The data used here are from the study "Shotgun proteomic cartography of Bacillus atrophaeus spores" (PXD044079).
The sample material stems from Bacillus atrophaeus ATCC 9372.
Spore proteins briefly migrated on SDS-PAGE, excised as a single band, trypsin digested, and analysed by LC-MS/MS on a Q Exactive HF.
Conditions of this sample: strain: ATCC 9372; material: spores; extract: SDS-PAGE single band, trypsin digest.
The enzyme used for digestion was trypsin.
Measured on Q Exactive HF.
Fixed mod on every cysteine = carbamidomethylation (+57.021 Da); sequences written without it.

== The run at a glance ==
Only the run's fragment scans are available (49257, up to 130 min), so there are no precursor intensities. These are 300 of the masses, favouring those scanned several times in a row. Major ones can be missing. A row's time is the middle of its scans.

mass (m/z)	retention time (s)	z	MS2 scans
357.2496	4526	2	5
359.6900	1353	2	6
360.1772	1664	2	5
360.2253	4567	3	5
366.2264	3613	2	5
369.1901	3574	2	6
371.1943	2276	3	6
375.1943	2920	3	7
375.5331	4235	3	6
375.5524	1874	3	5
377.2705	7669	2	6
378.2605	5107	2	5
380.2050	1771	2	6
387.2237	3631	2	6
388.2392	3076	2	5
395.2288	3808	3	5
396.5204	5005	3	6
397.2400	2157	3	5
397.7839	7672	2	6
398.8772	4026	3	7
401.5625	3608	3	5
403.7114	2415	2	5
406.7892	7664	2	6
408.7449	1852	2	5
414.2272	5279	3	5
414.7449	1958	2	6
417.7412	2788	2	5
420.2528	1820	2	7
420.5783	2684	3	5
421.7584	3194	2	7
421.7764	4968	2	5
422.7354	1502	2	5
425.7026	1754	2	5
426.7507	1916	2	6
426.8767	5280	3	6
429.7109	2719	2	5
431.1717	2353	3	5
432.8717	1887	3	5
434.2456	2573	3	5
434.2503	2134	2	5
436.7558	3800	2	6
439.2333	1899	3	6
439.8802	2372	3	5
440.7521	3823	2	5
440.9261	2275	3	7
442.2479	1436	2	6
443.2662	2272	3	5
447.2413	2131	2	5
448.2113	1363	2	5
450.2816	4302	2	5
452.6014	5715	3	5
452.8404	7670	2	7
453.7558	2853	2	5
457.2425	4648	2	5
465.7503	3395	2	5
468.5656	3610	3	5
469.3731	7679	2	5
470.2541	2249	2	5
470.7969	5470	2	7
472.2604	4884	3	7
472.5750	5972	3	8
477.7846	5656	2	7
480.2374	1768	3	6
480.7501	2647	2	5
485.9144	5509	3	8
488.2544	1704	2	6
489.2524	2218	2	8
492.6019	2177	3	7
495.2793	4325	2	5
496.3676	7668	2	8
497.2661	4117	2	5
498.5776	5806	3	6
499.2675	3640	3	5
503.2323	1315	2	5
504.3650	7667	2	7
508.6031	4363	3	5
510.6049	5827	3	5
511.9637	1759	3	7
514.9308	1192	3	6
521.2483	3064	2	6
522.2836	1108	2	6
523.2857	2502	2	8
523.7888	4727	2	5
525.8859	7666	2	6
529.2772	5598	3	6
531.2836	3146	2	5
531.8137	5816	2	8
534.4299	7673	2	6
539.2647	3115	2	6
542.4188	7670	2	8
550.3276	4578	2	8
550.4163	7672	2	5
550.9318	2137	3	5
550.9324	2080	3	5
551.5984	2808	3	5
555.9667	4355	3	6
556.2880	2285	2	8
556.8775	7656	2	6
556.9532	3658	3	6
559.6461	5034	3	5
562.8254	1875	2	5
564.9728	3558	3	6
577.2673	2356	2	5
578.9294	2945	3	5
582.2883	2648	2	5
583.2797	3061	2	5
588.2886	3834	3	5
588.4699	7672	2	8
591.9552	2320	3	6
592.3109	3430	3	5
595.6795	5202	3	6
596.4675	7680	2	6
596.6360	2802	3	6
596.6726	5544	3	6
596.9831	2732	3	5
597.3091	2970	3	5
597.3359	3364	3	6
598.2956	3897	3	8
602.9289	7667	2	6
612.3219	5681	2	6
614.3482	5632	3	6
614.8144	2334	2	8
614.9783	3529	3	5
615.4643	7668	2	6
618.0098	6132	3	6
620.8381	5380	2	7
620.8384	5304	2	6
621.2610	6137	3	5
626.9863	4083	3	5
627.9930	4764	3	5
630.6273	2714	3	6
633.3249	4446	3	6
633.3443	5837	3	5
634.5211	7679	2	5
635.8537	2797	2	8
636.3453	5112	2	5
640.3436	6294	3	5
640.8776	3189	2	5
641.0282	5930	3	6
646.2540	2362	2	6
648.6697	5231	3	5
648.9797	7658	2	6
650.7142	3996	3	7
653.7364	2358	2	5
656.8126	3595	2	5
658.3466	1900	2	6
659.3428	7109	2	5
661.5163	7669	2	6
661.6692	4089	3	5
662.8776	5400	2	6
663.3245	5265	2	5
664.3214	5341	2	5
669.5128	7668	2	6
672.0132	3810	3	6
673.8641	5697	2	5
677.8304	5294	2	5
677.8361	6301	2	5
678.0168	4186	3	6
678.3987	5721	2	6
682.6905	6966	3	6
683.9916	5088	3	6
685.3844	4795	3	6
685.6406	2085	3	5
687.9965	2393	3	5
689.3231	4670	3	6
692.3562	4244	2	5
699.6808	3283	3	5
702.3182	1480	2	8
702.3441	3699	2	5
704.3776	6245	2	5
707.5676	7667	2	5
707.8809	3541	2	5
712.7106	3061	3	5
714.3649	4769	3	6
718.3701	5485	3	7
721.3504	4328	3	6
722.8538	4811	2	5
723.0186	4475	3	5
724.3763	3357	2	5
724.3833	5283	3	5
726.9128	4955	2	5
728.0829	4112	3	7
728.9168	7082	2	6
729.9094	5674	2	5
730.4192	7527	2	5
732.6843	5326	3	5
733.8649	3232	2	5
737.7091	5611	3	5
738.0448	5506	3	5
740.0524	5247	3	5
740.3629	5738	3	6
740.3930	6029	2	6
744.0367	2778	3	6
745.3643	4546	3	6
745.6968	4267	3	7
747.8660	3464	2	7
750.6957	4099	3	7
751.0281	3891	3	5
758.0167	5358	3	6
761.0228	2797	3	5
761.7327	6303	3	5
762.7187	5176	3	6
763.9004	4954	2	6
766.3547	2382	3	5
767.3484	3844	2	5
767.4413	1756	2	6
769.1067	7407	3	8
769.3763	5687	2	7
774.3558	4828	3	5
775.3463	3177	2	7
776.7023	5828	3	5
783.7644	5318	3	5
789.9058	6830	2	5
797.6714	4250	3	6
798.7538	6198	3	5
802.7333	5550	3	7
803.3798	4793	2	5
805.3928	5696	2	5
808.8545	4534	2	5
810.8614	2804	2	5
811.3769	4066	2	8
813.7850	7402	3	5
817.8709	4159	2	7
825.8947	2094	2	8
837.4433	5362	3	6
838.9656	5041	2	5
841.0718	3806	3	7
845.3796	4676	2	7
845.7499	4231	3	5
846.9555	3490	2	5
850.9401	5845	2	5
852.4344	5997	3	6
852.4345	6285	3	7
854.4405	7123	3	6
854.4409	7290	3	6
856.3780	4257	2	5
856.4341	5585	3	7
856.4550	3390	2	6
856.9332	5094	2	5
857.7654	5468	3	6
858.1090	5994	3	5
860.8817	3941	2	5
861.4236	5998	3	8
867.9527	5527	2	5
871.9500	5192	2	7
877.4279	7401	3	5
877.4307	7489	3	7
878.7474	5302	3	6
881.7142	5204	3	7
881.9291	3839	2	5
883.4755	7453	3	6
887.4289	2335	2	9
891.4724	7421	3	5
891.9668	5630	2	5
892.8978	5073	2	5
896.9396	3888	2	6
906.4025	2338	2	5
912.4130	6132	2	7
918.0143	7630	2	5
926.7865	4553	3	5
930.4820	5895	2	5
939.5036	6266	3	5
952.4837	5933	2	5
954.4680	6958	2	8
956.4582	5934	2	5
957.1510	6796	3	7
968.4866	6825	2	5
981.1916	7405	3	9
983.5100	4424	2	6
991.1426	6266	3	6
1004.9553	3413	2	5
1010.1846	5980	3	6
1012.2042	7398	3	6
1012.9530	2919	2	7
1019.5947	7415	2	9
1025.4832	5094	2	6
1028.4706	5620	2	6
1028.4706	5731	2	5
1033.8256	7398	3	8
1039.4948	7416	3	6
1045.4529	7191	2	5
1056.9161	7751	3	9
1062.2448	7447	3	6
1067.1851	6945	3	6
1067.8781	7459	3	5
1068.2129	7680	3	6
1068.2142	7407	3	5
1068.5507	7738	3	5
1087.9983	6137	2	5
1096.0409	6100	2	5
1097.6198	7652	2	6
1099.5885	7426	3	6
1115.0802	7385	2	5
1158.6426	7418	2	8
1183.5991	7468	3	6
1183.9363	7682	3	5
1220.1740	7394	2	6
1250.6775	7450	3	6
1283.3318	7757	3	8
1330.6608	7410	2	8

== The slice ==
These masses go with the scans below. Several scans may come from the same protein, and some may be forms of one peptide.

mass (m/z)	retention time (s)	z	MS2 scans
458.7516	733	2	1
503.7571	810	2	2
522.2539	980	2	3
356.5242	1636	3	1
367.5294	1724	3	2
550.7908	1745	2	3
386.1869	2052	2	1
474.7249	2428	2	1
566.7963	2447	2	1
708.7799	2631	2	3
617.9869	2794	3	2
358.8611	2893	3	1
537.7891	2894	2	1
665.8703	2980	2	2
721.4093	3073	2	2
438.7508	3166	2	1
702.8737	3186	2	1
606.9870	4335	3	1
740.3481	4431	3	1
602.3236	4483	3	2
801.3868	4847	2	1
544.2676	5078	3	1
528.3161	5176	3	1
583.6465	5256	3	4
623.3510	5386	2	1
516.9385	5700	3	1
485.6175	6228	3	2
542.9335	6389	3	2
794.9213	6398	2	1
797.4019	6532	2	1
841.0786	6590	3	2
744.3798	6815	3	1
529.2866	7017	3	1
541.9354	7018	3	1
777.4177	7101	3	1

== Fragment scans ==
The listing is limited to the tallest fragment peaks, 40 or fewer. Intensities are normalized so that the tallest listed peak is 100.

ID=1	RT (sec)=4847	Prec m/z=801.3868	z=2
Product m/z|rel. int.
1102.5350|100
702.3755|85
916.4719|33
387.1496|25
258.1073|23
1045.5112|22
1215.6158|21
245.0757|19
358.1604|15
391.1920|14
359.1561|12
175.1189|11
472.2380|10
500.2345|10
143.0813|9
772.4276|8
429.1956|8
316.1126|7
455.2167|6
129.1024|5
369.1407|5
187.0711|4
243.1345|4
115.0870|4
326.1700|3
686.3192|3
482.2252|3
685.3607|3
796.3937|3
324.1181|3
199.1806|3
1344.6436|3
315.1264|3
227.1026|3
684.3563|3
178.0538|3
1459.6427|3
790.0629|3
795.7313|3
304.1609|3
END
Peaks accounted for:
115.09 → a2
143.08 → b2
175.12 → y1
187.07 → int. AD
243.13 → int. EL
245.08 → int. DE
258.11 → b3
304.16 → y2
316.11 → int. ADE
358.16 → int. DEL
359.16 → a4
369.14 → b4-H2O
387.15 → b4
391.19 → y3
429.20 → int. ADEL
472.24 → a5
482.23 → b5-H2O
500.23 → b5
702.38 → y6
916.47 → y8
1045.51 → y9
1102.54 → y10
1215.62 → y11
Sequence: AADELGEDVPTISER (0.99)

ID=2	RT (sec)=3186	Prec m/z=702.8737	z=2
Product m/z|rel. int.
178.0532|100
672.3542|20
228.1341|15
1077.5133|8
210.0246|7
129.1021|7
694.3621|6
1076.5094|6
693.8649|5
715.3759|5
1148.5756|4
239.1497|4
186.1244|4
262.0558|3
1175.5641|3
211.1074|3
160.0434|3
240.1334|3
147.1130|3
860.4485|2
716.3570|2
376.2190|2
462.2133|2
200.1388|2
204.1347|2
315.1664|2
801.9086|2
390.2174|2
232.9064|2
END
Peaks accounted for:
129.10 → y1-H2O
147.11 → y1
186.12 → y2-H2O
204.13 → y2
239.15 → b2-H2O
240.13 → b2-NH3
315.17 → y3-H2O
462.21 → y4
672.35 → y6
693.86 → precursor-H2O++
694.36 → precursor-NH3++
715.38 → b6-H2O
716.36 → b6-NH3
1148.58 → y10
Sequence: QKETFVPLEEGK (0.90)

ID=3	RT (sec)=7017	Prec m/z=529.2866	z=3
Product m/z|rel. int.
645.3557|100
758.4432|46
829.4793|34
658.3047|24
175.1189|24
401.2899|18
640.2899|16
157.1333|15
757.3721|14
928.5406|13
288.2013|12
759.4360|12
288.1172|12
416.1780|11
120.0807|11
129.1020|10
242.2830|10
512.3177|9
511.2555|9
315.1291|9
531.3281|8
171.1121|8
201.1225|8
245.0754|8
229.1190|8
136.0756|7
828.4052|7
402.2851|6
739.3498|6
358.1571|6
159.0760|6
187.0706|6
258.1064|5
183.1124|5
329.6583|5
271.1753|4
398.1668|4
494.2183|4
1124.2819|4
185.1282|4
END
Peaks accounted for:
157.13 → int. AL-CO
159.08 → b2
171.11 → int. VA
175.12 → y1
185.13 → int. AL
187.07 → int. GE
201.12 → int. EV-CO
229.12 → int. EV
245.08 → int. DE
258.11 → int. EQ
271.18 → y2-NH3
288.12 → b3
288.20 → y2
315.13 → int. GEQ
398.17 → b4-H2O
401.29 → y3
416.18 → b4
511.26 → b5-H2O
512.32 → y4-H2O
640.29 → b6-H2O
645.36 → y5
658.30 → b6
739.35 → b7-H2O
757.37 → b7
758.44 → y6
828.41 → b8
829.48 → y7
928.54 → y8
Sequence: TGEQLEVALDELIR (0.99)

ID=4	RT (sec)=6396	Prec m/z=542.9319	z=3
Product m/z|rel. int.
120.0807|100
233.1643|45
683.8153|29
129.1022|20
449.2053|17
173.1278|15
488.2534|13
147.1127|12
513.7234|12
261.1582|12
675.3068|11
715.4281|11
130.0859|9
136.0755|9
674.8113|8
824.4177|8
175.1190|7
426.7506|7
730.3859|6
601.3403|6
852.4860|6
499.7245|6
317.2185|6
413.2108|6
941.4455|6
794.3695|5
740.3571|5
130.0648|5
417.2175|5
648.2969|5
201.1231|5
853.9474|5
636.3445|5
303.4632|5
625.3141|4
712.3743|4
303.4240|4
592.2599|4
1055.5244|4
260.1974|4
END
Peaks accounted for:
120.08 → imm(F)
175.12 → y1
233.16 → a2
261.16 → b2
417.22 → y3
488.25 → y4
601.34 → y5
648.30 → y11++
674.81 → y12-H2O++
675.31 → y12-NH3++
683.82 → y12++
712.37 → y6-H2O
730.39 → y6
740.36 → y13++
Sequence: FIAILGEDELAQNR + a calcium ion in place of two protons (+37.947 Da) (site open) (0.90)

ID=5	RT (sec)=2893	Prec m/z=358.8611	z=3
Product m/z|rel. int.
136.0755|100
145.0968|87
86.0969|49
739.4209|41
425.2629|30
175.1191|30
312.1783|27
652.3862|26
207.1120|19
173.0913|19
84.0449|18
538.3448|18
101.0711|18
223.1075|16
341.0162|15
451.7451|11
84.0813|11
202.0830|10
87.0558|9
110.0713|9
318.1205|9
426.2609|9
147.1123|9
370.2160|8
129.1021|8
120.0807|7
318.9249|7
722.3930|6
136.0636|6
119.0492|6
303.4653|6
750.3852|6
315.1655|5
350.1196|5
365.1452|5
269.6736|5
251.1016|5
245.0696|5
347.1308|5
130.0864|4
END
Peaks accounted for:
86.10 → imm(L/I)
87.06 → imm(N)
110.07 → imm(H)
136.08 → imm(Y)
145.10 → a2
173.09 → b2
175.12 → y1
202.08 → int. SN
223.11 → int. YS-CO
251.10 → int. YS
269.67 → y4++
312.18 → y2
315.17 → int. SNL
365.15 → int. YSN
370.22 → y6++
425.26 → y3
451.75 → y7++
538.34 → y4
652.39 → y5
722.39 → y6-NH3
739.42 → y6
Sequence: TAYSNLLHR (0.99)

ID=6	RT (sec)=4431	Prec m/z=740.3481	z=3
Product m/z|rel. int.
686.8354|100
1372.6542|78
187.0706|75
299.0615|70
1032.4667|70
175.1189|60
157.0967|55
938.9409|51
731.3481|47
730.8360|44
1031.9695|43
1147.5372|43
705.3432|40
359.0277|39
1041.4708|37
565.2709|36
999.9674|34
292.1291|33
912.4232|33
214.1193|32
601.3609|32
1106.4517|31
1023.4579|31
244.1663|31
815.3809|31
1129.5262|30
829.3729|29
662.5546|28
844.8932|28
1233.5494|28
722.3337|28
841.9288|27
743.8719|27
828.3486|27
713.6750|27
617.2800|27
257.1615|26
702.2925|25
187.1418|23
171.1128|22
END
Peaks accounted for:
157.10 → b2
175.12 → y1
187.07 → int. GE
214.12 → b3
257.16 → int. QK
565.27 → y4
617.28 → y9++
686.84 → b13-H2O++
722.33 → y11-NH3++
730.84 → y11++
829.37 → y6
844.89 → y13++
912.42 → y7-CH4SO
938.94 → y15++
999.97 → y17-CH4SO++
1023.46 → y17-NH3++
1031.97 → y17++
1032.47 → y17++ M+1
1233.55 → y9
1372.65 → b13-H2O
Sequence: GVGESTDIVQKEM[+15.9949]YTFQDR (0.99)

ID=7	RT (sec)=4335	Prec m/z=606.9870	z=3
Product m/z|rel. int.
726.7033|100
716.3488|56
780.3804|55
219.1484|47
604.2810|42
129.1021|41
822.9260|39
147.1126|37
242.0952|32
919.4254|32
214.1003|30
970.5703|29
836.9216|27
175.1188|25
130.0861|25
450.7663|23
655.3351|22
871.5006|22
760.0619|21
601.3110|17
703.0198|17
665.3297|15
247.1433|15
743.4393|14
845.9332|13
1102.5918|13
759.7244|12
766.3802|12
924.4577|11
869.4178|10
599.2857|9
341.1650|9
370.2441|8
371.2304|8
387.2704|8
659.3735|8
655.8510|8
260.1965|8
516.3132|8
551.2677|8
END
Peaks accounted for:
129.10 → y1-H2O
130.09 → y1-NH3
147.11 → y1
260.20 → y2
370.24 → y3-H2O
371.23 → y3-NH3
450.77 → y7++
601.31 → precursor-NH3+++
604.28 → b5
716.35 → b12++
780.38 → b13++
836.92 → b14++
919.43 → b8
1102.59 → y9
Sequence: NRDFALSDQIRDQLK (0.99)

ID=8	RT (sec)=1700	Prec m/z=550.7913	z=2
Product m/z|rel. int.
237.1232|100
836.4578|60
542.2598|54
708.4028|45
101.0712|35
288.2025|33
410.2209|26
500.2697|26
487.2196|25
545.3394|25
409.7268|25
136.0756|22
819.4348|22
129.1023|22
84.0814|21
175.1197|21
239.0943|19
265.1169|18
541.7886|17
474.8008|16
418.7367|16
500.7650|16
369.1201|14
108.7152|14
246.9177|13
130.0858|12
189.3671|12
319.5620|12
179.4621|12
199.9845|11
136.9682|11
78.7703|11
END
Peaks accounted for:
84.08 → imm(K-NH3)
101.07 → imm(Q)
136.08 → imm(Y)
175.12 → y1
237.12 → a2
265.12 → b2
288.20 → y2
409.73 → y6-H2O++
410.22 → y6-NH3++
418.74 → y6++
500.27 → y7++
541.79 → precursor-H2O++
545.34 → y4
708.40 → y5
819.43 → y6-NH3
836.46 → y6
Sequence: TYQYKEIR (0.99)

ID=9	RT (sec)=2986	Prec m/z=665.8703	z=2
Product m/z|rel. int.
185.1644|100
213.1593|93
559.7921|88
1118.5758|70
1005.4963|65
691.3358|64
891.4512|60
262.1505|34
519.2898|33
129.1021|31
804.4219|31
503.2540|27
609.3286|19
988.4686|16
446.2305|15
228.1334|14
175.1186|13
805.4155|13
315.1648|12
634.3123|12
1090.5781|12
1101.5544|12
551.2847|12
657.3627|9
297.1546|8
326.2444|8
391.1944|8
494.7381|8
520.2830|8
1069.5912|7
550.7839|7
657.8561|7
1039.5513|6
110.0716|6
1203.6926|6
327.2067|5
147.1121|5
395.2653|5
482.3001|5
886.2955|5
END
Peaks accounted for:
175.12 → y1
185.16 → a2
213.16 → b2
228.13 → int. LN
262.15 → y2
297.15 → int. LNS-H2O
315.16 → int. LNS
326.24 → b3
391.19 → y3
446.23 → y8++
494.74 → y9-NH3++
503.25 → y9++
519.29 → y4
550.78 → y10-H2O++
551.28 → y10-NH3++
559.79 → y10++
609.33 → y11++
634.31 → y5
657.36 → precursor-NH3++
691.34 → y6
804.42 → y7
891.45 → y8
988.47 → y9-NH3
1005.50 → y9
1069.59 → b10
1101.55 → y10-NH3
1118.58 → y10
Sequence: LVLNSLGDKESR (0.99)

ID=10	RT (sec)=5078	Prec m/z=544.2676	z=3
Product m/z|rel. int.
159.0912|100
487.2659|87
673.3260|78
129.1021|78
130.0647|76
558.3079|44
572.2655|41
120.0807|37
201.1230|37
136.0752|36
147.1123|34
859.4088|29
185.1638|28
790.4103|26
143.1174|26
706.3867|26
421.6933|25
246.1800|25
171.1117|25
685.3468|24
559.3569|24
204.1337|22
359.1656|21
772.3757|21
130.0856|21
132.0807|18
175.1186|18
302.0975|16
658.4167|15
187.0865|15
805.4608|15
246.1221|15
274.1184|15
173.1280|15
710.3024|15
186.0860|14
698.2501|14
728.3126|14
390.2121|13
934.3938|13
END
Peaks accounted for:
129.10 → y1-H2O
130.09 → y1-NH3
147.11 → y1
159.09 → imm(W)
173.13 → int. IS-CO
201.12 → int. IS
204.13 → y2
246.12 → int. SW-CO
274.12 → int. SW
302.10 → int. DGE
390.21 → y3
421.69 → y7-NH3++
487.27 → y4
558.31 → y5
572.27 → b6
673.33 → y6
685.35 → b7
772.38 → b8
859.41 → y7
Sequence: AAKDGEISWDAPWGK (0.99)

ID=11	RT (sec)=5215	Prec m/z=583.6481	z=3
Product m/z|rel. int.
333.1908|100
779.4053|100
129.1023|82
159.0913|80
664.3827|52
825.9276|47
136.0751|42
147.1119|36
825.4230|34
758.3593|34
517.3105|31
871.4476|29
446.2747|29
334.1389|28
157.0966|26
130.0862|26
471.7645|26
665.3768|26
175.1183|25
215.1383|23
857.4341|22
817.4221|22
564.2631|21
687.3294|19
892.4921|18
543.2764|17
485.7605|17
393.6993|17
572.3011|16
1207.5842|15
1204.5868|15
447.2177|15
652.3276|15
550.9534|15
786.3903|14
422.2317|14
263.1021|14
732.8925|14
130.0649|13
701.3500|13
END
Peaks accounted for:
129.10 → a2
130.09 → y1-NH3
147.11 → y1
157.10 → b2
159.09 → imm(W)
263.10 → int. DF
333.19 → y2
334.14 → int. DFA
393.70 → b7++
446.27 → y3
485.76 → b9++
517.31 → y4
543.28 → b10++
652.33 → b12++
664.38 → y5
779.41 → y6
786.39 → b7
825.42 → y14++
825.93 → y14++ M+1
857.43 → b8
892.49 → y7
1207.58 → y10
Sequence: VGEKKEDALDFALWK (0.99)

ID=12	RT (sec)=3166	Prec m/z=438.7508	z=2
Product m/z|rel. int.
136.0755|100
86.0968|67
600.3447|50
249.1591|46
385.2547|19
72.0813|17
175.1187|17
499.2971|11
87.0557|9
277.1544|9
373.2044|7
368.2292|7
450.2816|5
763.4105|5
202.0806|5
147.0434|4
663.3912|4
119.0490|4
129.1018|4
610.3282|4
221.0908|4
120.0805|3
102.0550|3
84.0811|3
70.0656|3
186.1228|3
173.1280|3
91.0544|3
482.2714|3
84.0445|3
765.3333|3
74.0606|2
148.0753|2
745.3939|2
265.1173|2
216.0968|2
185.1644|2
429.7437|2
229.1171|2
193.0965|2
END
Peaks accounted for:
70.07 → imm(P)
74.06 → imm(T)
86.10 → imm(L/I)
87.06 → imm(N)
136.08 → imm(Y)
175.12 → y1
216.10 → int. TN
249.16 → a2
265.12 → int. YT
277.15 → b2
368.23 → y3-NH3
373.20 → y6-H2O++
385.25 → y3
429.74 → precursor-H2O++
482.27 → y4-NH3
499.30 → y4
600.34 → y5
745.39 → y6-H2O
763.41 → y6
Sequence: LYTNPLR (0.99)

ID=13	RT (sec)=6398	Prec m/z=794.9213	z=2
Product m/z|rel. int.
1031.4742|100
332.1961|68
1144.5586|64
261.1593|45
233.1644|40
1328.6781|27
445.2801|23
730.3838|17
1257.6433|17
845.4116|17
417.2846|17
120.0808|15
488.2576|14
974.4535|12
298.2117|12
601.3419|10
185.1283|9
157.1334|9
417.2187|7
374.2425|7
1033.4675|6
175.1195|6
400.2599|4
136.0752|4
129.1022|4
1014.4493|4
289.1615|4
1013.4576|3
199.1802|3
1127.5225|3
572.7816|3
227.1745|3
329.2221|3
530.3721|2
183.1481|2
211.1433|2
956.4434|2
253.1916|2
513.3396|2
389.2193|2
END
Against scan 4, this peptide measures about 37.95 Da lighter. Shared peaks include that scan's b2, y1, y3, y4, y5 and y6.
Peaks accounted for:
120.08 → imm(F)
157.13 → int. IA-CO
175.12 → y1
185.13 → int. IA
199.18 → int. IL-CO
227.17 → int. IL
233.16 → a2
261.16 → b2
289.16 → y2
298.21 → int. IAI
332.20 → b3
417.22 → y3
417.28 → a4
445.28 → b4
488.26 → y4
572.78 → y10++
601.34 → y5
730.38 → y6
845.41 → y7
956.44 → y8-H2O
974.45 → y8
1013.46 → y9-H2O
1014.45 → y9-NH3
1031.47 → y9
1127.52 → y10-NH3
1144.56 → y10
1257.64 → y11
1328.68 → y12
Sequence: FIAILGEDELAQNR (0.99)

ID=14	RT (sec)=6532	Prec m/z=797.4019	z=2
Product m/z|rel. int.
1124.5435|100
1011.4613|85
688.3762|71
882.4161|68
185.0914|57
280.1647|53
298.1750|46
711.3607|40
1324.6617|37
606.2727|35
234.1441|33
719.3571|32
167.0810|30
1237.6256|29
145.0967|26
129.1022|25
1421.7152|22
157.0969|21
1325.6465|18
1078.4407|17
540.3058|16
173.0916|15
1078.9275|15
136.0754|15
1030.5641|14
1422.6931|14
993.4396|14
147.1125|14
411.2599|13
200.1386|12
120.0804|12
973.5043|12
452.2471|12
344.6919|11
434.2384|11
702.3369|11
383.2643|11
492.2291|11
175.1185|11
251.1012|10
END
Peaks accounted for:
129.10 → y1-H2O
136.08 → imm(Y)
145.10 → a2
147.11 → y1
157.10 → int. PS-CO
167.08 → int. PS-H2O
173.09 → b2
185.09 → int. PS
234.14 → y2
280.16 → int. PSI-H2O
298.18 → int. PSI
411.26 → int. PSIL
452.25 → b5-H2O
492.23 → y4
540.31 → int. PSILE
606.27 → y5
711.36 → y12++
719.36 → y6
882.42 → y7
1011.46 → y8
1124.54 → y9
1237.63 → y10
1324.66 → y11
1421.72 → y12
Sequence: TAPSILEYLNEESK (0.99)

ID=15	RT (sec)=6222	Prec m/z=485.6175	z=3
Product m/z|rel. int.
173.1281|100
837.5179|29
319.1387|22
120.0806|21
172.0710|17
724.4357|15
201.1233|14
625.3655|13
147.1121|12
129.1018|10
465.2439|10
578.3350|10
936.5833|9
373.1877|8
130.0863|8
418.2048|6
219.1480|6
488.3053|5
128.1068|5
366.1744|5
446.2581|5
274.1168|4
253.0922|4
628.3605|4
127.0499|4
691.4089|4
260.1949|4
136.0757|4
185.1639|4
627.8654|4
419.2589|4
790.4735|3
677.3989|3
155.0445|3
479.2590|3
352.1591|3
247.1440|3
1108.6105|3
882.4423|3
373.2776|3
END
Peaks accounted for:
120.08 → imm(F)
129.10 → y1-H2O
130.09 → y1-NH3
147.11 → y1
172.07 → int. GN
173.13 → a2
201.12 → b2
219.15 → int. FV-CO
247.14 → int. FV
253.09 → int. HD
260.19 → y2
319.14 → int. GNF
352.16 → int. VHD
366.17 → int. HDI
373.28 → y3
418.20 → int. GNFV
419.26 → y7++
465.24 → int. LVHD
479.26 → int. HDII
488.31 → y4
625.37 → y5
627.87 → y11++
724.44 → y6
837.52 → y7
936.58 → y8
Sequence: SLGNFVLVHDIIK (0.99)

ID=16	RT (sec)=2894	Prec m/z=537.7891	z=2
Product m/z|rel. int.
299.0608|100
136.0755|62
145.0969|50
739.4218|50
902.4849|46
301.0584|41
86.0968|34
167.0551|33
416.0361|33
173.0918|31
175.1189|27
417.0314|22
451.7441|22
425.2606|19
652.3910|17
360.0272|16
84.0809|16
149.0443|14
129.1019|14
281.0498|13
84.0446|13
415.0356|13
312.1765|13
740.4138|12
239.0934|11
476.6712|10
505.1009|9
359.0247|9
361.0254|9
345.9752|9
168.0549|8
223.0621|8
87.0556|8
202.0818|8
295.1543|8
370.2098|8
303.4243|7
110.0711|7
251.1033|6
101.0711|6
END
Same neutral mass as scan 5, at another charge and at about the same time. Shared peaks include that scan's b2, y1, y2, y3, y5, y6, y6++ and y7++.
Peaks accounted for:
86.10 → imm(L/I)
87.06 → imm(N)
110.07 → imm(H)
136.08 → imm(Y)
145.10 → a2
173.09 → b2
175.12 → y1
202.08 → int. SN
251.10 → int. YS
295.15 → y2-NH3
312.18 → y2
370.21 → y6++
425.26 → y3
451.74 → y7++
652.39 → y5
739.42 → y6
902.48 → y7
Sequence: TAYSNLLHR (0.99)

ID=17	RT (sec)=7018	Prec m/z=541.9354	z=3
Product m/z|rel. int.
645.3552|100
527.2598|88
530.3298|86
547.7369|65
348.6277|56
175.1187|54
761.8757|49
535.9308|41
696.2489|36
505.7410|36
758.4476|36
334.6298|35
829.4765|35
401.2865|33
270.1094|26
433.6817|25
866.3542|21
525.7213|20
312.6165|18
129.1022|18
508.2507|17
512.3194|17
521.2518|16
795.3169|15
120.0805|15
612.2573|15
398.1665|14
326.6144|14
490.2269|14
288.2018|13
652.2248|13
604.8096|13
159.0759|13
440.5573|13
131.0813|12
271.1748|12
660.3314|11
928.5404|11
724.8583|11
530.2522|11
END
Compared with scan 3, the neutral mass is about 37.95 Da heavier. Recurring here: scan 3's b2, y1, y2, y3, y5, y7 and y8. Shifted by that mass: scan 3's b6 to 696.25, b7 to 795.32, b8 to 866.35.
Peaks accounted for:
131.08 → a2
159.08 → b2
175.12 → y1
270.11 → b3-H2O
271.17 → y2-NH3
288.20 → y2
398.17 → b4-H2O
401.29 → y3
508.25 → y13+++
512.32 → y4-H2O
530.33 → y4
535.93 → precursor-H2O+++
604.81 → y10++
645.36 → y5
660.33 → y11-NH3++
696.25 → b6
761.88 → y13++
795.32 → b7
829.48 → y7
866.35 → b8
928.54 → y8
Sequence: TGEQLEVALDELIR plus a calcium ion in place of two protons (+37.947 Da), site not determined (0.90)

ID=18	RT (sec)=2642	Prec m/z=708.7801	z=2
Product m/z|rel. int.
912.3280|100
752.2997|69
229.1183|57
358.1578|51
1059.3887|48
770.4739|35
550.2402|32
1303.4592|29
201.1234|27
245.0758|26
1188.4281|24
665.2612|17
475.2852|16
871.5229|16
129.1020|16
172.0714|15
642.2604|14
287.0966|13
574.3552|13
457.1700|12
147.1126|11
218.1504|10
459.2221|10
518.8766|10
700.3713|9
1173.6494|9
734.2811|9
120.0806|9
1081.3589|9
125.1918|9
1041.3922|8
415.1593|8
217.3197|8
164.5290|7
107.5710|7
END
Peaks accounted for:
120.08 → imm(F)
201.12 → a2
229.12 → b2
245.08 → int. DE
358.16 → b3
550.24 → y4
665.26 → b5
734.28 → b6-H2O
752.30 → b6
912.33 → y7
1041.39 → y8-H2O
1059.39 → y8
1188.43 → y9
1303.46 → y10
Sequence: IDEFCSDCQSR (0.99)
Probable co-eluting peptide: NGDQETPVVVQTK (2+, m/z 707.86): y1 147.11, b2 172.07, b3 287.10, b4 415.16, y4 475.29, y5 574.36, y7 770.47, y8 871.52

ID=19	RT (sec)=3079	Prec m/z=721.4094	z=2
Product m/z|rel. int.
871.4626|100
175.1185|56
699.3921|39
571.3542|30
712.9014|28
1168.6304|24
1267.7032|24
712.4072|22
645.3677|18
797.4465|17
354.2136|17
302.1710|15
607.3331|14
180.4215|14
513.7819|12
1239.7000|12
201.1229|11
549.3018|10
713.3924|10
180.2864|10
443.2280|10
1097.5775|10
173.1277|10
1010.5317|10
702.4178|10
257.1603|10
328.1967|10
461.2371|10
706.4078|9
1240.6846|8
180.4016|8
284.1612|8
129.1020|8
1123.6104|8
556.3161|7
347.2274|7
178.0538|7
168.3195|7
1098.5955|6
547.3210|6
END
Peaks accounted for:
173.13 → a2
175.12 → y1
201.12 → b2
257.16 → y2-NH3
284.16 → b3-H2O
302.17 → b3
328.20 → y3-NH3
513.78 → b10++
549.30 → b11++
571.35 → b5
645.37 → y7
712.41 → precursor-H2O++
712.90 → precursor-NH3++
797.45 → b7
871.46 → y9
1010.53 → y10-NH3
1123.61 → y11-NH3
1168.63 → b12
1239.70 → a13
1267.70 → b13
Sequence: SLTLRPEGTAAAVR (0.99)

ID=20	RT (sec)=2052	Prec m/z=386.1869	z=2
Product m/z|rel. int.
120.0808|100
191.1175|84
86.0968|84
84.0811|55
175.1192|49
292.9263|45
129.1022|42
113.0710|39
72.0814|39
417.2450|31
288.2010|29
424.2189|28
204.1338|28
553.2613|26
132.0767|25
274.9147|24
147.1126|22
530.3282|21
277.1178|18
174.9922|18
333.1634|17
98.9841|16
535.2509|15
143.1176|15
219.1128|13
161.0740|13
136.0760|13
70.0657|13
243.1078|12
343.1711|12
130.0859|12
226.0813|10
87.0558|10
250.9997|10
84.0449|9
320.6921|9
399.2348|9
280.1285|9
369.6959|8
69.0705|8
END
Peaks accounted for:
84.04 → imm(E-H2O)
84.08 → imm(K-NH3)
120.08 → imm(F)
129.10 → y1-H2O
130.09 → y1-NH3
136.08 → imm(Y)
147.11 → y1
191.12 → a2
204.13 → y2
219.11 → b2
424.22 → y4
535.25 → y5-H2O
553.26 → y5
Sequence: AFEGYGK (0.99)

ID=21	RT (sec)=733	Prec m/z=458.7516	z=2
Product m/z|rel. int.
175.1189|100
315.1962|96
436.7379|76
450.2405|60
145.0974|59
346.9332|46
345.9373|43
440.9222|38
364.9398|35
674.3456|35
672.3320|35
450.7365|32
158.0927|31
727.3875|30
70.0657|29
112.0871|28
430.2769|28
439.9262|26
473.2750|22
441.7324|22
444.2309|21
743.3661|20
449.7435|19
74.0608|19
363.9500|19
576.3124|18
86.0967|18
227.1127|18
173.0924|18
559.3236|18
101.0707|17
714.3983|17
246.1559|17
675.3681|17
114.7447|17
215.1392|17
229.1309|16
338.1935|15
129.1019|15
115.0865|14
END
Peaks accounted for:
74.06 → a1
86.10 → imm(L/I)
112.09 → imm(R-NH3)
145.10 → a2
158.09 → y1-NH3
173.09 → b2
175.12 → y1
229.13 → y2-NH3
246.16 → y2
315.20 → y5++
449.74 → precursor-H2O++
450.24 → precursor-NH3++
727.39 → y6-NH3
Sequence: TADRLNAR (0.99)
Probable co-eluting peptide: SRDEAIAR (2+, m/z 459.24): y4 430.28, y5 559.32, b6 672.33, y6 674.35, b7 743.37

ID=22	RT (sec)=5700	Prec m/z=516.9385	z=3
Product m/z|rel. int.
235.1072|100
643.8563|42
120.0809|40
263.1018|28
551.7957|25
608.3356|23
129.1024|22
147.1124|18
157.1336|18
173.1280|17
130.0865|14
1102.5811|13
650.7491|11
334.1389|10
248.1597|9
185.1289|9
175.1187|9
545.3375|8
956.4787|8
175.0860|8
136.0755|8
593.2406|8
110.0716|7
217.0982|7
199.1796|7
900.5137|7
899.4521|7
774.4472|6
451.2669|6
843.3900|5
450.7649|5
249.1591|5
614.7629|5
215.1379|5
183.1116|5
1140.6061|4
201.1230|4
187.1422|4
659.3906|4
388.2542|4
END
Compared with scan 7, the neutral mass is about 270.15 Da lighter. Recurring here: that scan's y1, y7++ and y9. Moved by the same mass: scan 7's b5 to 334.14 (b3 here).
Peaks accounted for:
120.08 → imm(F)
129.10 → y1-H2O
130.09 → y1-NH3
147.11 → y1
157.13 → int. AL-CO
173.13 → int. LS-CO
183.11 → int. LS-H2O
185.13 → int. AL
201.12 → int. LS
235.11 → a2
263.10 → b2
334.14 → b3
388.25 → y3
450.76 → y7++
451.27 → y7++ M+1
551.80 → y9++
608.34 → y10++
643.86 → y11++
1102.58 → y9
Sequence: DFALSDQIRDQLK (0.99)

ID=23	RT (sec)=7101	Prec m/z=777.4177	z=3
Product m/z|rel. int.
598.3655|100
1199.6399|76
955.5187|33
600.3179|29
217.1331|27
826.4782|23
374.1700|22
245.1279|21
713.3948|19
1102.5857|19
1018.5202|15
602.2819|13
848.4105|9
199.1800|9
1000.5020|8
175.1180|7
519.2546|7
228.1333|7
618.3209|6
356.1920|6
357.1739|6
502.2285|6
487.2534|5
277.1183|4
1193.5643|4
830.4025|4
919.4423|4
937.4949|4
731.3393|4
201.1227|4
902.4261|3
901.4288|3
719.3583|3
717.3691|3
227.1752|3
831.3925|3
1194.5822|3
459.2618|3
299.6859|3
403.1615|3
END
Peaks accounted for:
175.12 → y1
201.12 → int. VT
217.13 → int. PF-CO
228.13 → b2
245.13 → int. PF
277.12 → int. FE
299.69 → y5++
356.19 → b3
374.17 → int. PFE
487.25 → int. IPFE
502.23 → b4-NH3
519.25 → b4
598.37 → y5
600.32 → y10++
602.28 → int. PFEID
618.32 → b5
713.39 → y6
826.48 → y7
830.40 → b7-H2O
831.39 → b7-NH3
848.41 → b7
955.52 → y8
1000.50 → b9-H2O
1018.52 → b9
1102.59 → y9
1199.64 → y10
Sequence: VQQYVTELGIPFEIDPNLVR (0.99)

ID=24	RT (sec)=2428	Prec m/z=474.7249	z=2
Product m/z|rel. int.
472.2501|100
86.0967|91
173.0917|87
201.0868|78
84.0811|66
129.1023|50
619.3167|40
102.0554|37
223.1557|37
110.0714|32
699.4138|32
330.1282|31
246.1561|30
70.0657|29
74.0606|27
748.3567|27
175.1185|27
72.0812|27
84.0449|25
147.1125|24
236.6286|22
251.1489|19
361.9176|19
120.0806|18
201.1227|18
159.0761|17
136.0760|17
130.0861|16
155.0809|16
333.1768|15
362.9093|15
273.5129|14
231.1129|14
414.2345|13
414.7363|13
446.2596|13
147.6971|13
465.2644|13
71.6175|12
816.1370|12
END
Peaks accounted for:
70.07 → imm(P)
84.04 → imm(E-H2O)
102.06 → imm(E)
120.08 → imm(F)
173.09 → a2
175.12 → y1
201.09 → b2
236.63 → y4++
246.16 → y2
330.13 → b3
472.25 → y4
619.32 → y5
748.36 → y6
Sequence: AEEFPEAR (0.99)

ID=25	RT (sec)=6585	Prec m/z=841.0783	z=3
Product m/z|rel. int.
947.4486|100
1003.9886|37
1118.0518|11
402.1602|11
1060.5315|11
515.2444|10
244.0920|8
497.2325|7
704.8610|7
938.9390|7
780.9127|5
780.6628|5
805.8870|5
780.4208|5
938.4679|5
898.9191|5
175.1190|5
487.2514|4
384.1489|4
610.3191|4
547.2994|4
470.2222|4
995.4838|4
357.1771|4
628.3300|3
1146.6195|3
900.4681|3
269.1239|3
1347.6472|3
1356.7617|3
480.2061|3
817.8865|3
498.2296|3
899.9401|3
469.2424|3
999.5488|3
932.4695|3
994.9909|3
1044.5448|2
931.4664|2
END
Peaks accounted for:
175.12 → y1
244.09 → int. QD
269.12 → b3-H2O
357.18 → int. QDI
384.15 → b4-H2O
402.16 → b4
487.25 → a5
497.23 → b5-H2O
515.24 → b5
547.30 → y4
610.32 → b6-H2O
628.33 → b6
704.86 → y10++
805.89 → y12++
898.92 → y14++
938.47 → y7
938.94 → y15-NH3++
947.45 → y15++
994.99 → y16-H2O++
995.48 → y16-NH3++
1003.99 → y16++
1060.53 → y17++
1118.05 → y18++
Sequence: GTQDILPGESDRWQYVEQIMR (0.99)

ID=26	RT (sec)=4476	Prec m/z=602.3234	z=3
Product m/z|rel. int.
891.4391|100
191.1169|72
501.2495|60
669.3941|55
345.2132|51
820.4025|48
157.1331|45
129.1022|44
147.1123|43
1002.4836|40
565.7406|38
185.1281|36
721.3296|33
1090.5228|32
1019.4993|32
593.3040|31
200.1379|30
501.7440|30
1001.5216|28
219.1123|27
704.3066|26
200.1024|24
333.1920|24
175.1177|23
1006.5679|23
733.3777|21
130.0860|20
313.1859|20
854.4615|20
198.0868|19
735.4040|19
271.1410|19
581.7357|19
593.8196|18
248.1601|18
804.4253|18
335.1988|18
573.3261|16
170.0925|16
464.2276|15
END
Peaks accounted for:
129.10 → y1-H2O
130.09 → y1-NH3
147.11 → y1
191.12 → a2
219.11 → b2
248.16 → y2
335.20 → y6++
345.21 → y3
669.39 → y6
804.43 → b7
854.46 → y8
Sequence: AFTENKLFANPVQPTK (0.90)
Probable co-eluting peptide: IAQAVQEMWK (2+, m/z 602.31): b2 185.13, b3 313.19, y2 333.19, y5 721.33, y6 820.40, y7 891.44, y8 1019.50

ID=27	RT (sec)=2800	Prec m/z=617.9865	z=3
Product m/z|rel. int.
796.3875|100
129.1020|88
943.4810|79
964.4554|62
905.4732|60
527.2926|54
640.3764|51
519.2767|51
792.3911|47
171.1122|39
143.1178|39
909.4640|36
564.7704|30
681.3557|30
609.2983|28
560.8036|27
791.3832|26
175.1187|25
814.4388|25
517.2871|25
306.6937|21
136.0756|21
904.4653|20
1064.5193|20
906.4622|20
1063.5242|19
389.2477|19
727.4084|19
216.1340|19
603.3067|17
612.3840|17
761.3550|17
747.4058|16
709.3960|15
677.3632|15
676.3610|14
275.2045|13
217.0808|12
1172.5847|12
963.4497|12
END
Peaks accounted for:
129.10 → y1-H2O
136.08 → imm(Y)
275.20 → y2
389.25 → y3
527.29 → b5
612.38 → a6
640.38 → b6
681.36 → y5
709.40 → b7-H2O
727.41 → b7
796.39 → y6
814.44 → b8
909.46 → y7
943.48 → b9
Sequence: LREAGISSEIDYENKK (0.99)

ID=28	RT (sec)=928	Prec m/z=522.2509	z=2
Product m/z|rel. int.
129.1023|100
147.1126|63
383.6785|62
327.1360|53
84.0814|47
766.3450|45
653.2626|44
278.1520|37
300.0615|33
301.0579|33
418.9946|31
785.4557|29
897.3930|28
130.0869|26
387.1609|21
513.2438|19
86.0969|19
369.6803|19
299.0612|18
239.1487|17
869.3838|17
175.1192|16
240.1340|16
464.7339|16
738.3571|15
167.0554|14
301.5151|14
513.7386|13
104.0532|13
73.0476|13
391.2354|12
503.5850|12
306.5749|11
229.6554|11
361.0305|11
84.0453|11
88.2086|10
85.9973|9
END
Peaks accounted for:
84.05 → imm(E-H2O)
84.08 → imm(K-NH3)
86.10 → imm(L/I)
104.05 → imm(M)
129.10 → y1-H2O
130.09 → y1-NH3
147.11 → y1
278.15 → y2
327.14 → b5++
383.68 → b6++
387.16 → b3
391.24 → y3
464.73 → y7++
513.24 → precursor-H2O++
513.74 → precursor-NH3++
653.26 → b5
766.35 → b6
897.39 → b7
Sequence: DRDHELMK (0.99)

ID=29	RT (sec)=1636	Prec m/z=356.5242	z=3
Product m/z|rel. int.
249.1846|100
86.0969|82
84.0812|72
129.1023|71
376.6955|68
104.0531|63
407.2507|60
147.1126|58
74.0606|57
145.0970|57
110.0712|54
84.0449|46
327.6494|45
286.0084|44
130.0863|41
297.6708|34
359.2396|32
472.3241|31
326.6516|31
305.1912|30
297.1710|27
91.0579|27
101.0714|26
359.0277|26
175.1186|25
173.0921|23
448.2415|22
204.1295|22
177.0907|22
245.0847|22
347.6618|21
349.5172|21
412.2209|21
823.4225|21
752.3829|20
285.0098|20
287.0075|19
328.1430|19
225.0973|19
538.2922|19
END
Peaks accounted for:
74.06 → a1
86.10 → imm(L/I)
110.07 → imm(H)
145.10 → a2
173.09 → b2
175.12 → y1
305.19 → y5++
359.24 → y3
448.24 → y8++
472.32 → y4
Sequence: TADGNHLLAR (0.99)
Probable co-eluting peptide: RLHMVDAVK (3+, m/z 356.87): y1 147.11, b3 407.25, b4 538.29, b6 752.38, b7 823.42

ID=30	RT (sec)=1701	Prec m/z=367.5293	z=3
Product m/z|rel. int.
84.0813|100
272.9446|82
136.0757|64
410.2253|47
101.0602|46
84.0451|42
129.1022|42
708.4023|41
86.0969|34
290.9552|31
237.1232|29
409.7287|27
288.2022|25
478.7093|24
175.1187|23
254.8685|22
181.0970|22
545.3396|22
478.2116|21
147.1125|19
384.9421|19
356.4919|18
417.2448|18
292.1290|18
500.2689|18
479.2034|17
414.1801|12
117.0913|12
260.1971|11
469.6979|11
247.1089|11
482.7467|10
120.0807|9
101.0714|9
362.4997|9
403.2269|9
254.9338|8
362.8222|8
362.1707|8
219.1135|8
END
Same neutral mass as scan 8, in a different charge state and at about the same time. The peaks in common include scan 8's y1, y2, y4, y5 and y7++.
Peaks accounted for:
84.05 → imm(E-H2O)
84.08 → imm(K-NH3)
86.10 → imm(L/I)
101.07 → imm(Q)
136.08 → imm(Y)
175.12 → y1
237.12 → a2
247.11 → b2-H2O
288.20 → y2
409.73 → y6-H2O++
410.23 → y6-NH3++
417.24 → y3
500.27 → y7++
545.34 → y4
708.40 → y5
Sequence: TYQYKEIR (0.99)

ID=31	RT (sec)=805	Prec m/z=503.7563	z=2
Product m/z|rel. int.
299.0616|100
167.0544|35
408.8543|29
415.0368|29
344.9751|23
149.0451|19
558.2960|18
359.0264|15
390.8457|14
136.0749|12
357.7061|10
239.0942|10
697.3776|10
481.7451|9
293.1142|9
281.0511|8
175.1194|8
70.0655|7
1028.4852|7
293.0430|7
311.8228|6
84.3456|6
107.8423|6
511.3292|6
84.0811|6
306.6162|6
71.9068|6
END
Peaks accounted for:
70.07 → imm(P)
136.07 → imm(Y)
175.12 → y1
293.11 → b2
357.71 → y6++
558.30 → y5
697.38 → y6-NH3
Sequence: YERPQTGR (0.90)

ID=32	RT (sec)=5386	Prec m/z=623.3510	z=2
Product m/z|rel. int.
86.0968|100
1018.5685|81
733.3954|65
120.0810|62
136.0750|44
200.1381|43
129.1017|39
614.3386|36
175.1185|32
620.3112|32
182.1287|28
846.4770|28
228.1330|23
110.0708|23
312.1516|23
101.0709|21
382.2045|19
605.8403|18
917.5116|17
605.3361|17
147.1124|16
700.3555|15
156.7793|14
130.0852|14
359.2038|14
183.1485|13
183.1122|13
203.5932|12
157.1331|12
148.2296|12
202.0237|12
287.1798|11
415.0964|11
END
Peaks accounted for:
86.10 → imm(L/I)
101.07 → a1
120.08 → imm(F)
175.12 → y1
200.14 → a2
228.13 → b2
312.15 → b3-NH3
359.20 → y3
382.20 → b4-H2O
614.34 → precursor-H2O++
620.31 → y5
733.40 → y6
846.48 → y7
917.51 → y8
1018.57 → y9
Sequence: QVTAIINFSPR (0.99)

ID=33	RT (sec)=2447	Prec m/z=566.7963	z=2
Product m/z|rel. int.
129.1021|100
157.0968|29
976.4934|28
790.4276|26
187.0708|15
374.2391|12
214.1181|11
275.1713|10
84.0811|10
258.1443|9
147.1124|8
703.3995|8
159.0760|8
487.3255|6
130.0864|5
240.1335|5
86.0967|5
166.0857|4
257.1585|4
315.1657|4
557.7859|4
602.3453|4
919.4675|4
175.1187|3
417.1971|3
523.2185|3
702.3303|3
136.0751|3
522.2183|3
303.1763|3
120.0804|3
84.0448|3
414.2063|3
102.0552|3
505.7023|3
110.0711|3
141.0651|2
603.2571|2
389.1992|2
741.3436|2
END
Peaks accounted for:
84.04 → imm(E-H2O)
84.08 → imm(K-NH3)
86.10 → imm(L/I)
102.06 → imm(E)
129.10 → a2
130.09 → y1-NH3
147.11 → y1
157.10 → b2
159.08 → int. GE-CO
187.07 → int. GE
214.12 → b3
257.16 → y2-H2O
258.14 → y2-NH3
275.17 → y2
374.24 → y3
417.20 → int. STDI
487.33 → y4
557.79 → precursor-H2O++
602.35 → y5
703.40 → y6
741.34 → b8-H2O
790.43 → y7
919.47 → y8
976.49 → y9
Sequence: GVGESTDIVQK (0.99)

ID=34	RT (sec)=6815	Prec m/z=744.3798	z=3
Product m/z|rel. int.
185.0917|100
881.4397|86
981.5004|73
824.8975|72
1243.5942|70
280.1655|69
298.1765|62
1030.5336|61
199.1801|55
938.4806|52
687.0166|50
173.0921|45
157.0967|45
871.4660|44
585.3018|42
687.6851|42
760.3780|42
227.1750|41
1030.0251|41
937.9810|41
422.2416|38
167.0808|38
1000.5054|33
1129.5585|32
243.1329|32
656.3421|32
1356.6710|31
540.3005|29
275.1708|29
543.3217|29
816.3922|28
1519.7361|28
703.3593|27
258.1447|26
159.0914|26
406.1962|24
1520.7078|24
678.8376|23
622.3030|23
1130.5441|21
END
Relative to scan 14, the neutral mass is about 637.33 Da heavier. The peaks in common include scan 14's b2. Shifted by that mass: scan 14's y2 to 871.47 (y7 here), y4 to 1129.56 (y9 here), y5 to 1243.59 (y10 here), y6 to 1356.67 (y11 here), y7 to 1519.74 (y12 here).
Peaks accounted for:
157.10 → int. PS-CO
167.08 → int. PS-H2O
173.09 → b2
185.09 → int. PS
199.18 → int. IL-CO
227.18 → int. IL
243.13 → int. LE
258.14 → y2-NH3
275.17 → y2
280.17 → int. PSI-H2O
298.18 → int. PSI
406.20 → int. LEY
422.24 → y3
540.30 → int. PSILE
585.30 → y4
622.30 → y10++
656.34 → y5
678.84 → y11++
687.02 → y17+++
760.38 → y12++
816.39 → y13-NH3++
824.90 → y13++
871.47 → y7
881.44 → y14++
937.98 → y15++
938.48 → y15++ M+1
981.50 → y16++
1000.51 → y8
1030.03 → y17++
1030.53 → y17++ M+1
1129.56 → y9
1243.59 → y10
1356.67 → y11
1519.74 → y12
Sequence: TAPSILEYLNEESKAYFQK (0.99)

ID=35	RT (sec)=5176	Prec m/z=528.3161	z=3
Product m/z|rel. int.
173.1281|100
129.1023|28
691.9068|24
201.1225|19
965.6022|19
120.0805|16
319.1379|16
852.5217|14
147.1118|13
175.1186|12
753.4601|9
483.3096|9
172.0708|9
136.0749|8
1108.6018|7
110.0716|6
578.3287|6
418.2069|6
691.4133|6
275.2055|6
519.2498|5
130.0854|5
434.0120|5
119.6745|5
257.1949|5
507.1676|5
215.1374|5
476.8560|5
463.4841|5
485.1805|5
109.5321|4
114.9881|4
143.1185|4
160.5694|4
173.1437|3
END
Against scan 15, the neutral mass is about 128.10 Da heavier. The peaks in common include that scan's b2 and y1. Moved by the same mass, divided by the ion's charge: that scan's y5 to 753.46 (y6 here), y6 to 852.52 (y7 here), y7 to 965.60 (y8 here), y7++ to 483.31 (y8++ here), y11++ to 691.91 (y12++ here).
Peaks accounted for:
110.07 → imm(H)
120.08 → imm(F)
129.10 → y1-H2O
130.09 → y1-NH3
147.11 → y1
172.07 → int. GN
173.13 → a2
201.12 → b2
257.19 → y2-H2O
275.21 → y2
319.14 → int. GNF
418.21 → int. GNFV
483.31 → y8++
519.25 → b5
691.91 → y12++
753.46 → y6
852.52 → y7
965.60 → y8
Sequence: SLGNFVLVHDIIKK (0.99)

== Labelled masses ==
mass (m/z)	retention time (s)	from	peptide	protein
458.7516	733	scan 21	TADRLNAR	hisS
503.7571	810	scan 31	YERPQTGR	hisS
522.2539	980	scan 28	DRDHELMK	hisS
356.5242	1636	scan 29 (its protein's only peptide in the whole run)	TADGNHLLAR	YxeI (A0ABM5M2Y2) (rests on one peptide)
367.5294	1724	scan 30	TYQYKEIR	hisS
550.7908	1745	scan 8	TYQYKEIR	hisS
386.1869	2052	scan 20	AFEGYGK	cysS
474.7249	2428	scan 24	AEEFPEAR	Molecular chaperone (A0ABM5LX83)
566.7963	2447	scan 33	GVGESTDIVQK	hisS
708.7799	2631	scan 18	IDEFCSDCQSR	hisS
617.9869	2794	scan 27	LREAGISSEIDYENKK	hisS
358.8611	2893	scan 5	TAYSNLLHR	cysS
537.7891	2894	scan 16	TAYSNLLHR	cysS
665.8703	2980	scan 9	LVLNSLGDKESR	hisS
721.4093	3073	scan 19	SLTLRPEGTAAAVR	hisS
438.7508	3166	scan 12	LYTNPLR	hisS
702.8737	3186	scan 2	QKETFVPLEEGK	cysS
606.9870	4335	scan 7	NRDFALSDQIRDQLK	cysS
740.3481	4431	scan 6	GVGESTDIVQKEM[+15.9949]YTFQDR	hisS
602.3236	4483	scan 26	AFTENKLFANPVQPTK	hisS
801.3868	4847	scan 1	AADELGEDVPTISER	cysS
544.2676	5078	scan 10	AAKDGEISWDAPWGK	cysS
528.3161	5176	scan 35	SLGNFVLVHDIIKK	cysS
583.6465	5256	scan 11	VGEKKEDALDFALWK	cysS
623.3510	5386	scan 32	QVTAIINFSPR	Molecular chaperone (A0ABM5LX83)
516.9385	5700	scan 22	DFALSDQIRDQLK	cysS
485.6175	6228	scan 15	SLGNFVLVHDIIK	cysS
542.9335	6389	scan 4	FIAILGEDELAQNR with a calcium ion in place of two protons (+37.947 Da) (unlocalised)	hisS
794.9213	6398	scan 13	FIAILGEDELAQNR	hisS
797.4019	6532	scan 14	TAPSILEYLNEESK	hisS
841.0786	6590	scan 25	GTQDILPGESDRWQYVEQIMR	hisS
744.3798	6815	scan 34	TAPSILEYLNEESKAYFQK	hisS
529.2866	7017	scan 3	TGEQLEVALDELIR	hisS
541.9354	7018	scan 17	TGEQLEVALDELIR with a calcium ion in place of two protons (+37.947 Da) (unlocalised)	hisS
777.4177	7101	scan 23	VQQYVTELGIPFEIDPNLVR	hisS

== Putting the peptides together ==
- Scans 1, 2, 5, 7, 10, 11, 15, 16, 20, 22 and 35: 10 peptides of Cysteine--tRNA ligase (cysS, A0ABM5M3E5). These scans cover residues 12-23, 78-92, 148-154, 171-200, 270-283, 321-329 and 433-447 of its 466 residues.
- Scans 3, 4, 6, 8, 9, 12, 13, 14, 17, 18, 19, 21, 23, 25, 26, 27, 28, 30, 31, 33 and 34: 18 peptides of Histidine--tRNA ligase (hisS, A0ABM5LZI4). These scans cover residues 8-28, 33-40, 53-71, 75-104, 114-121, 162-173, 188-205, 212-258, 352-367, 374-395 and 403-416 of its 424 residues.
- Scans 24 and 32: 2 peptides of Molecular chaperone (BATR1942_08190, A0ABM5LX83). These scans cover residues 20-27 and 63-73 of its 110 residues.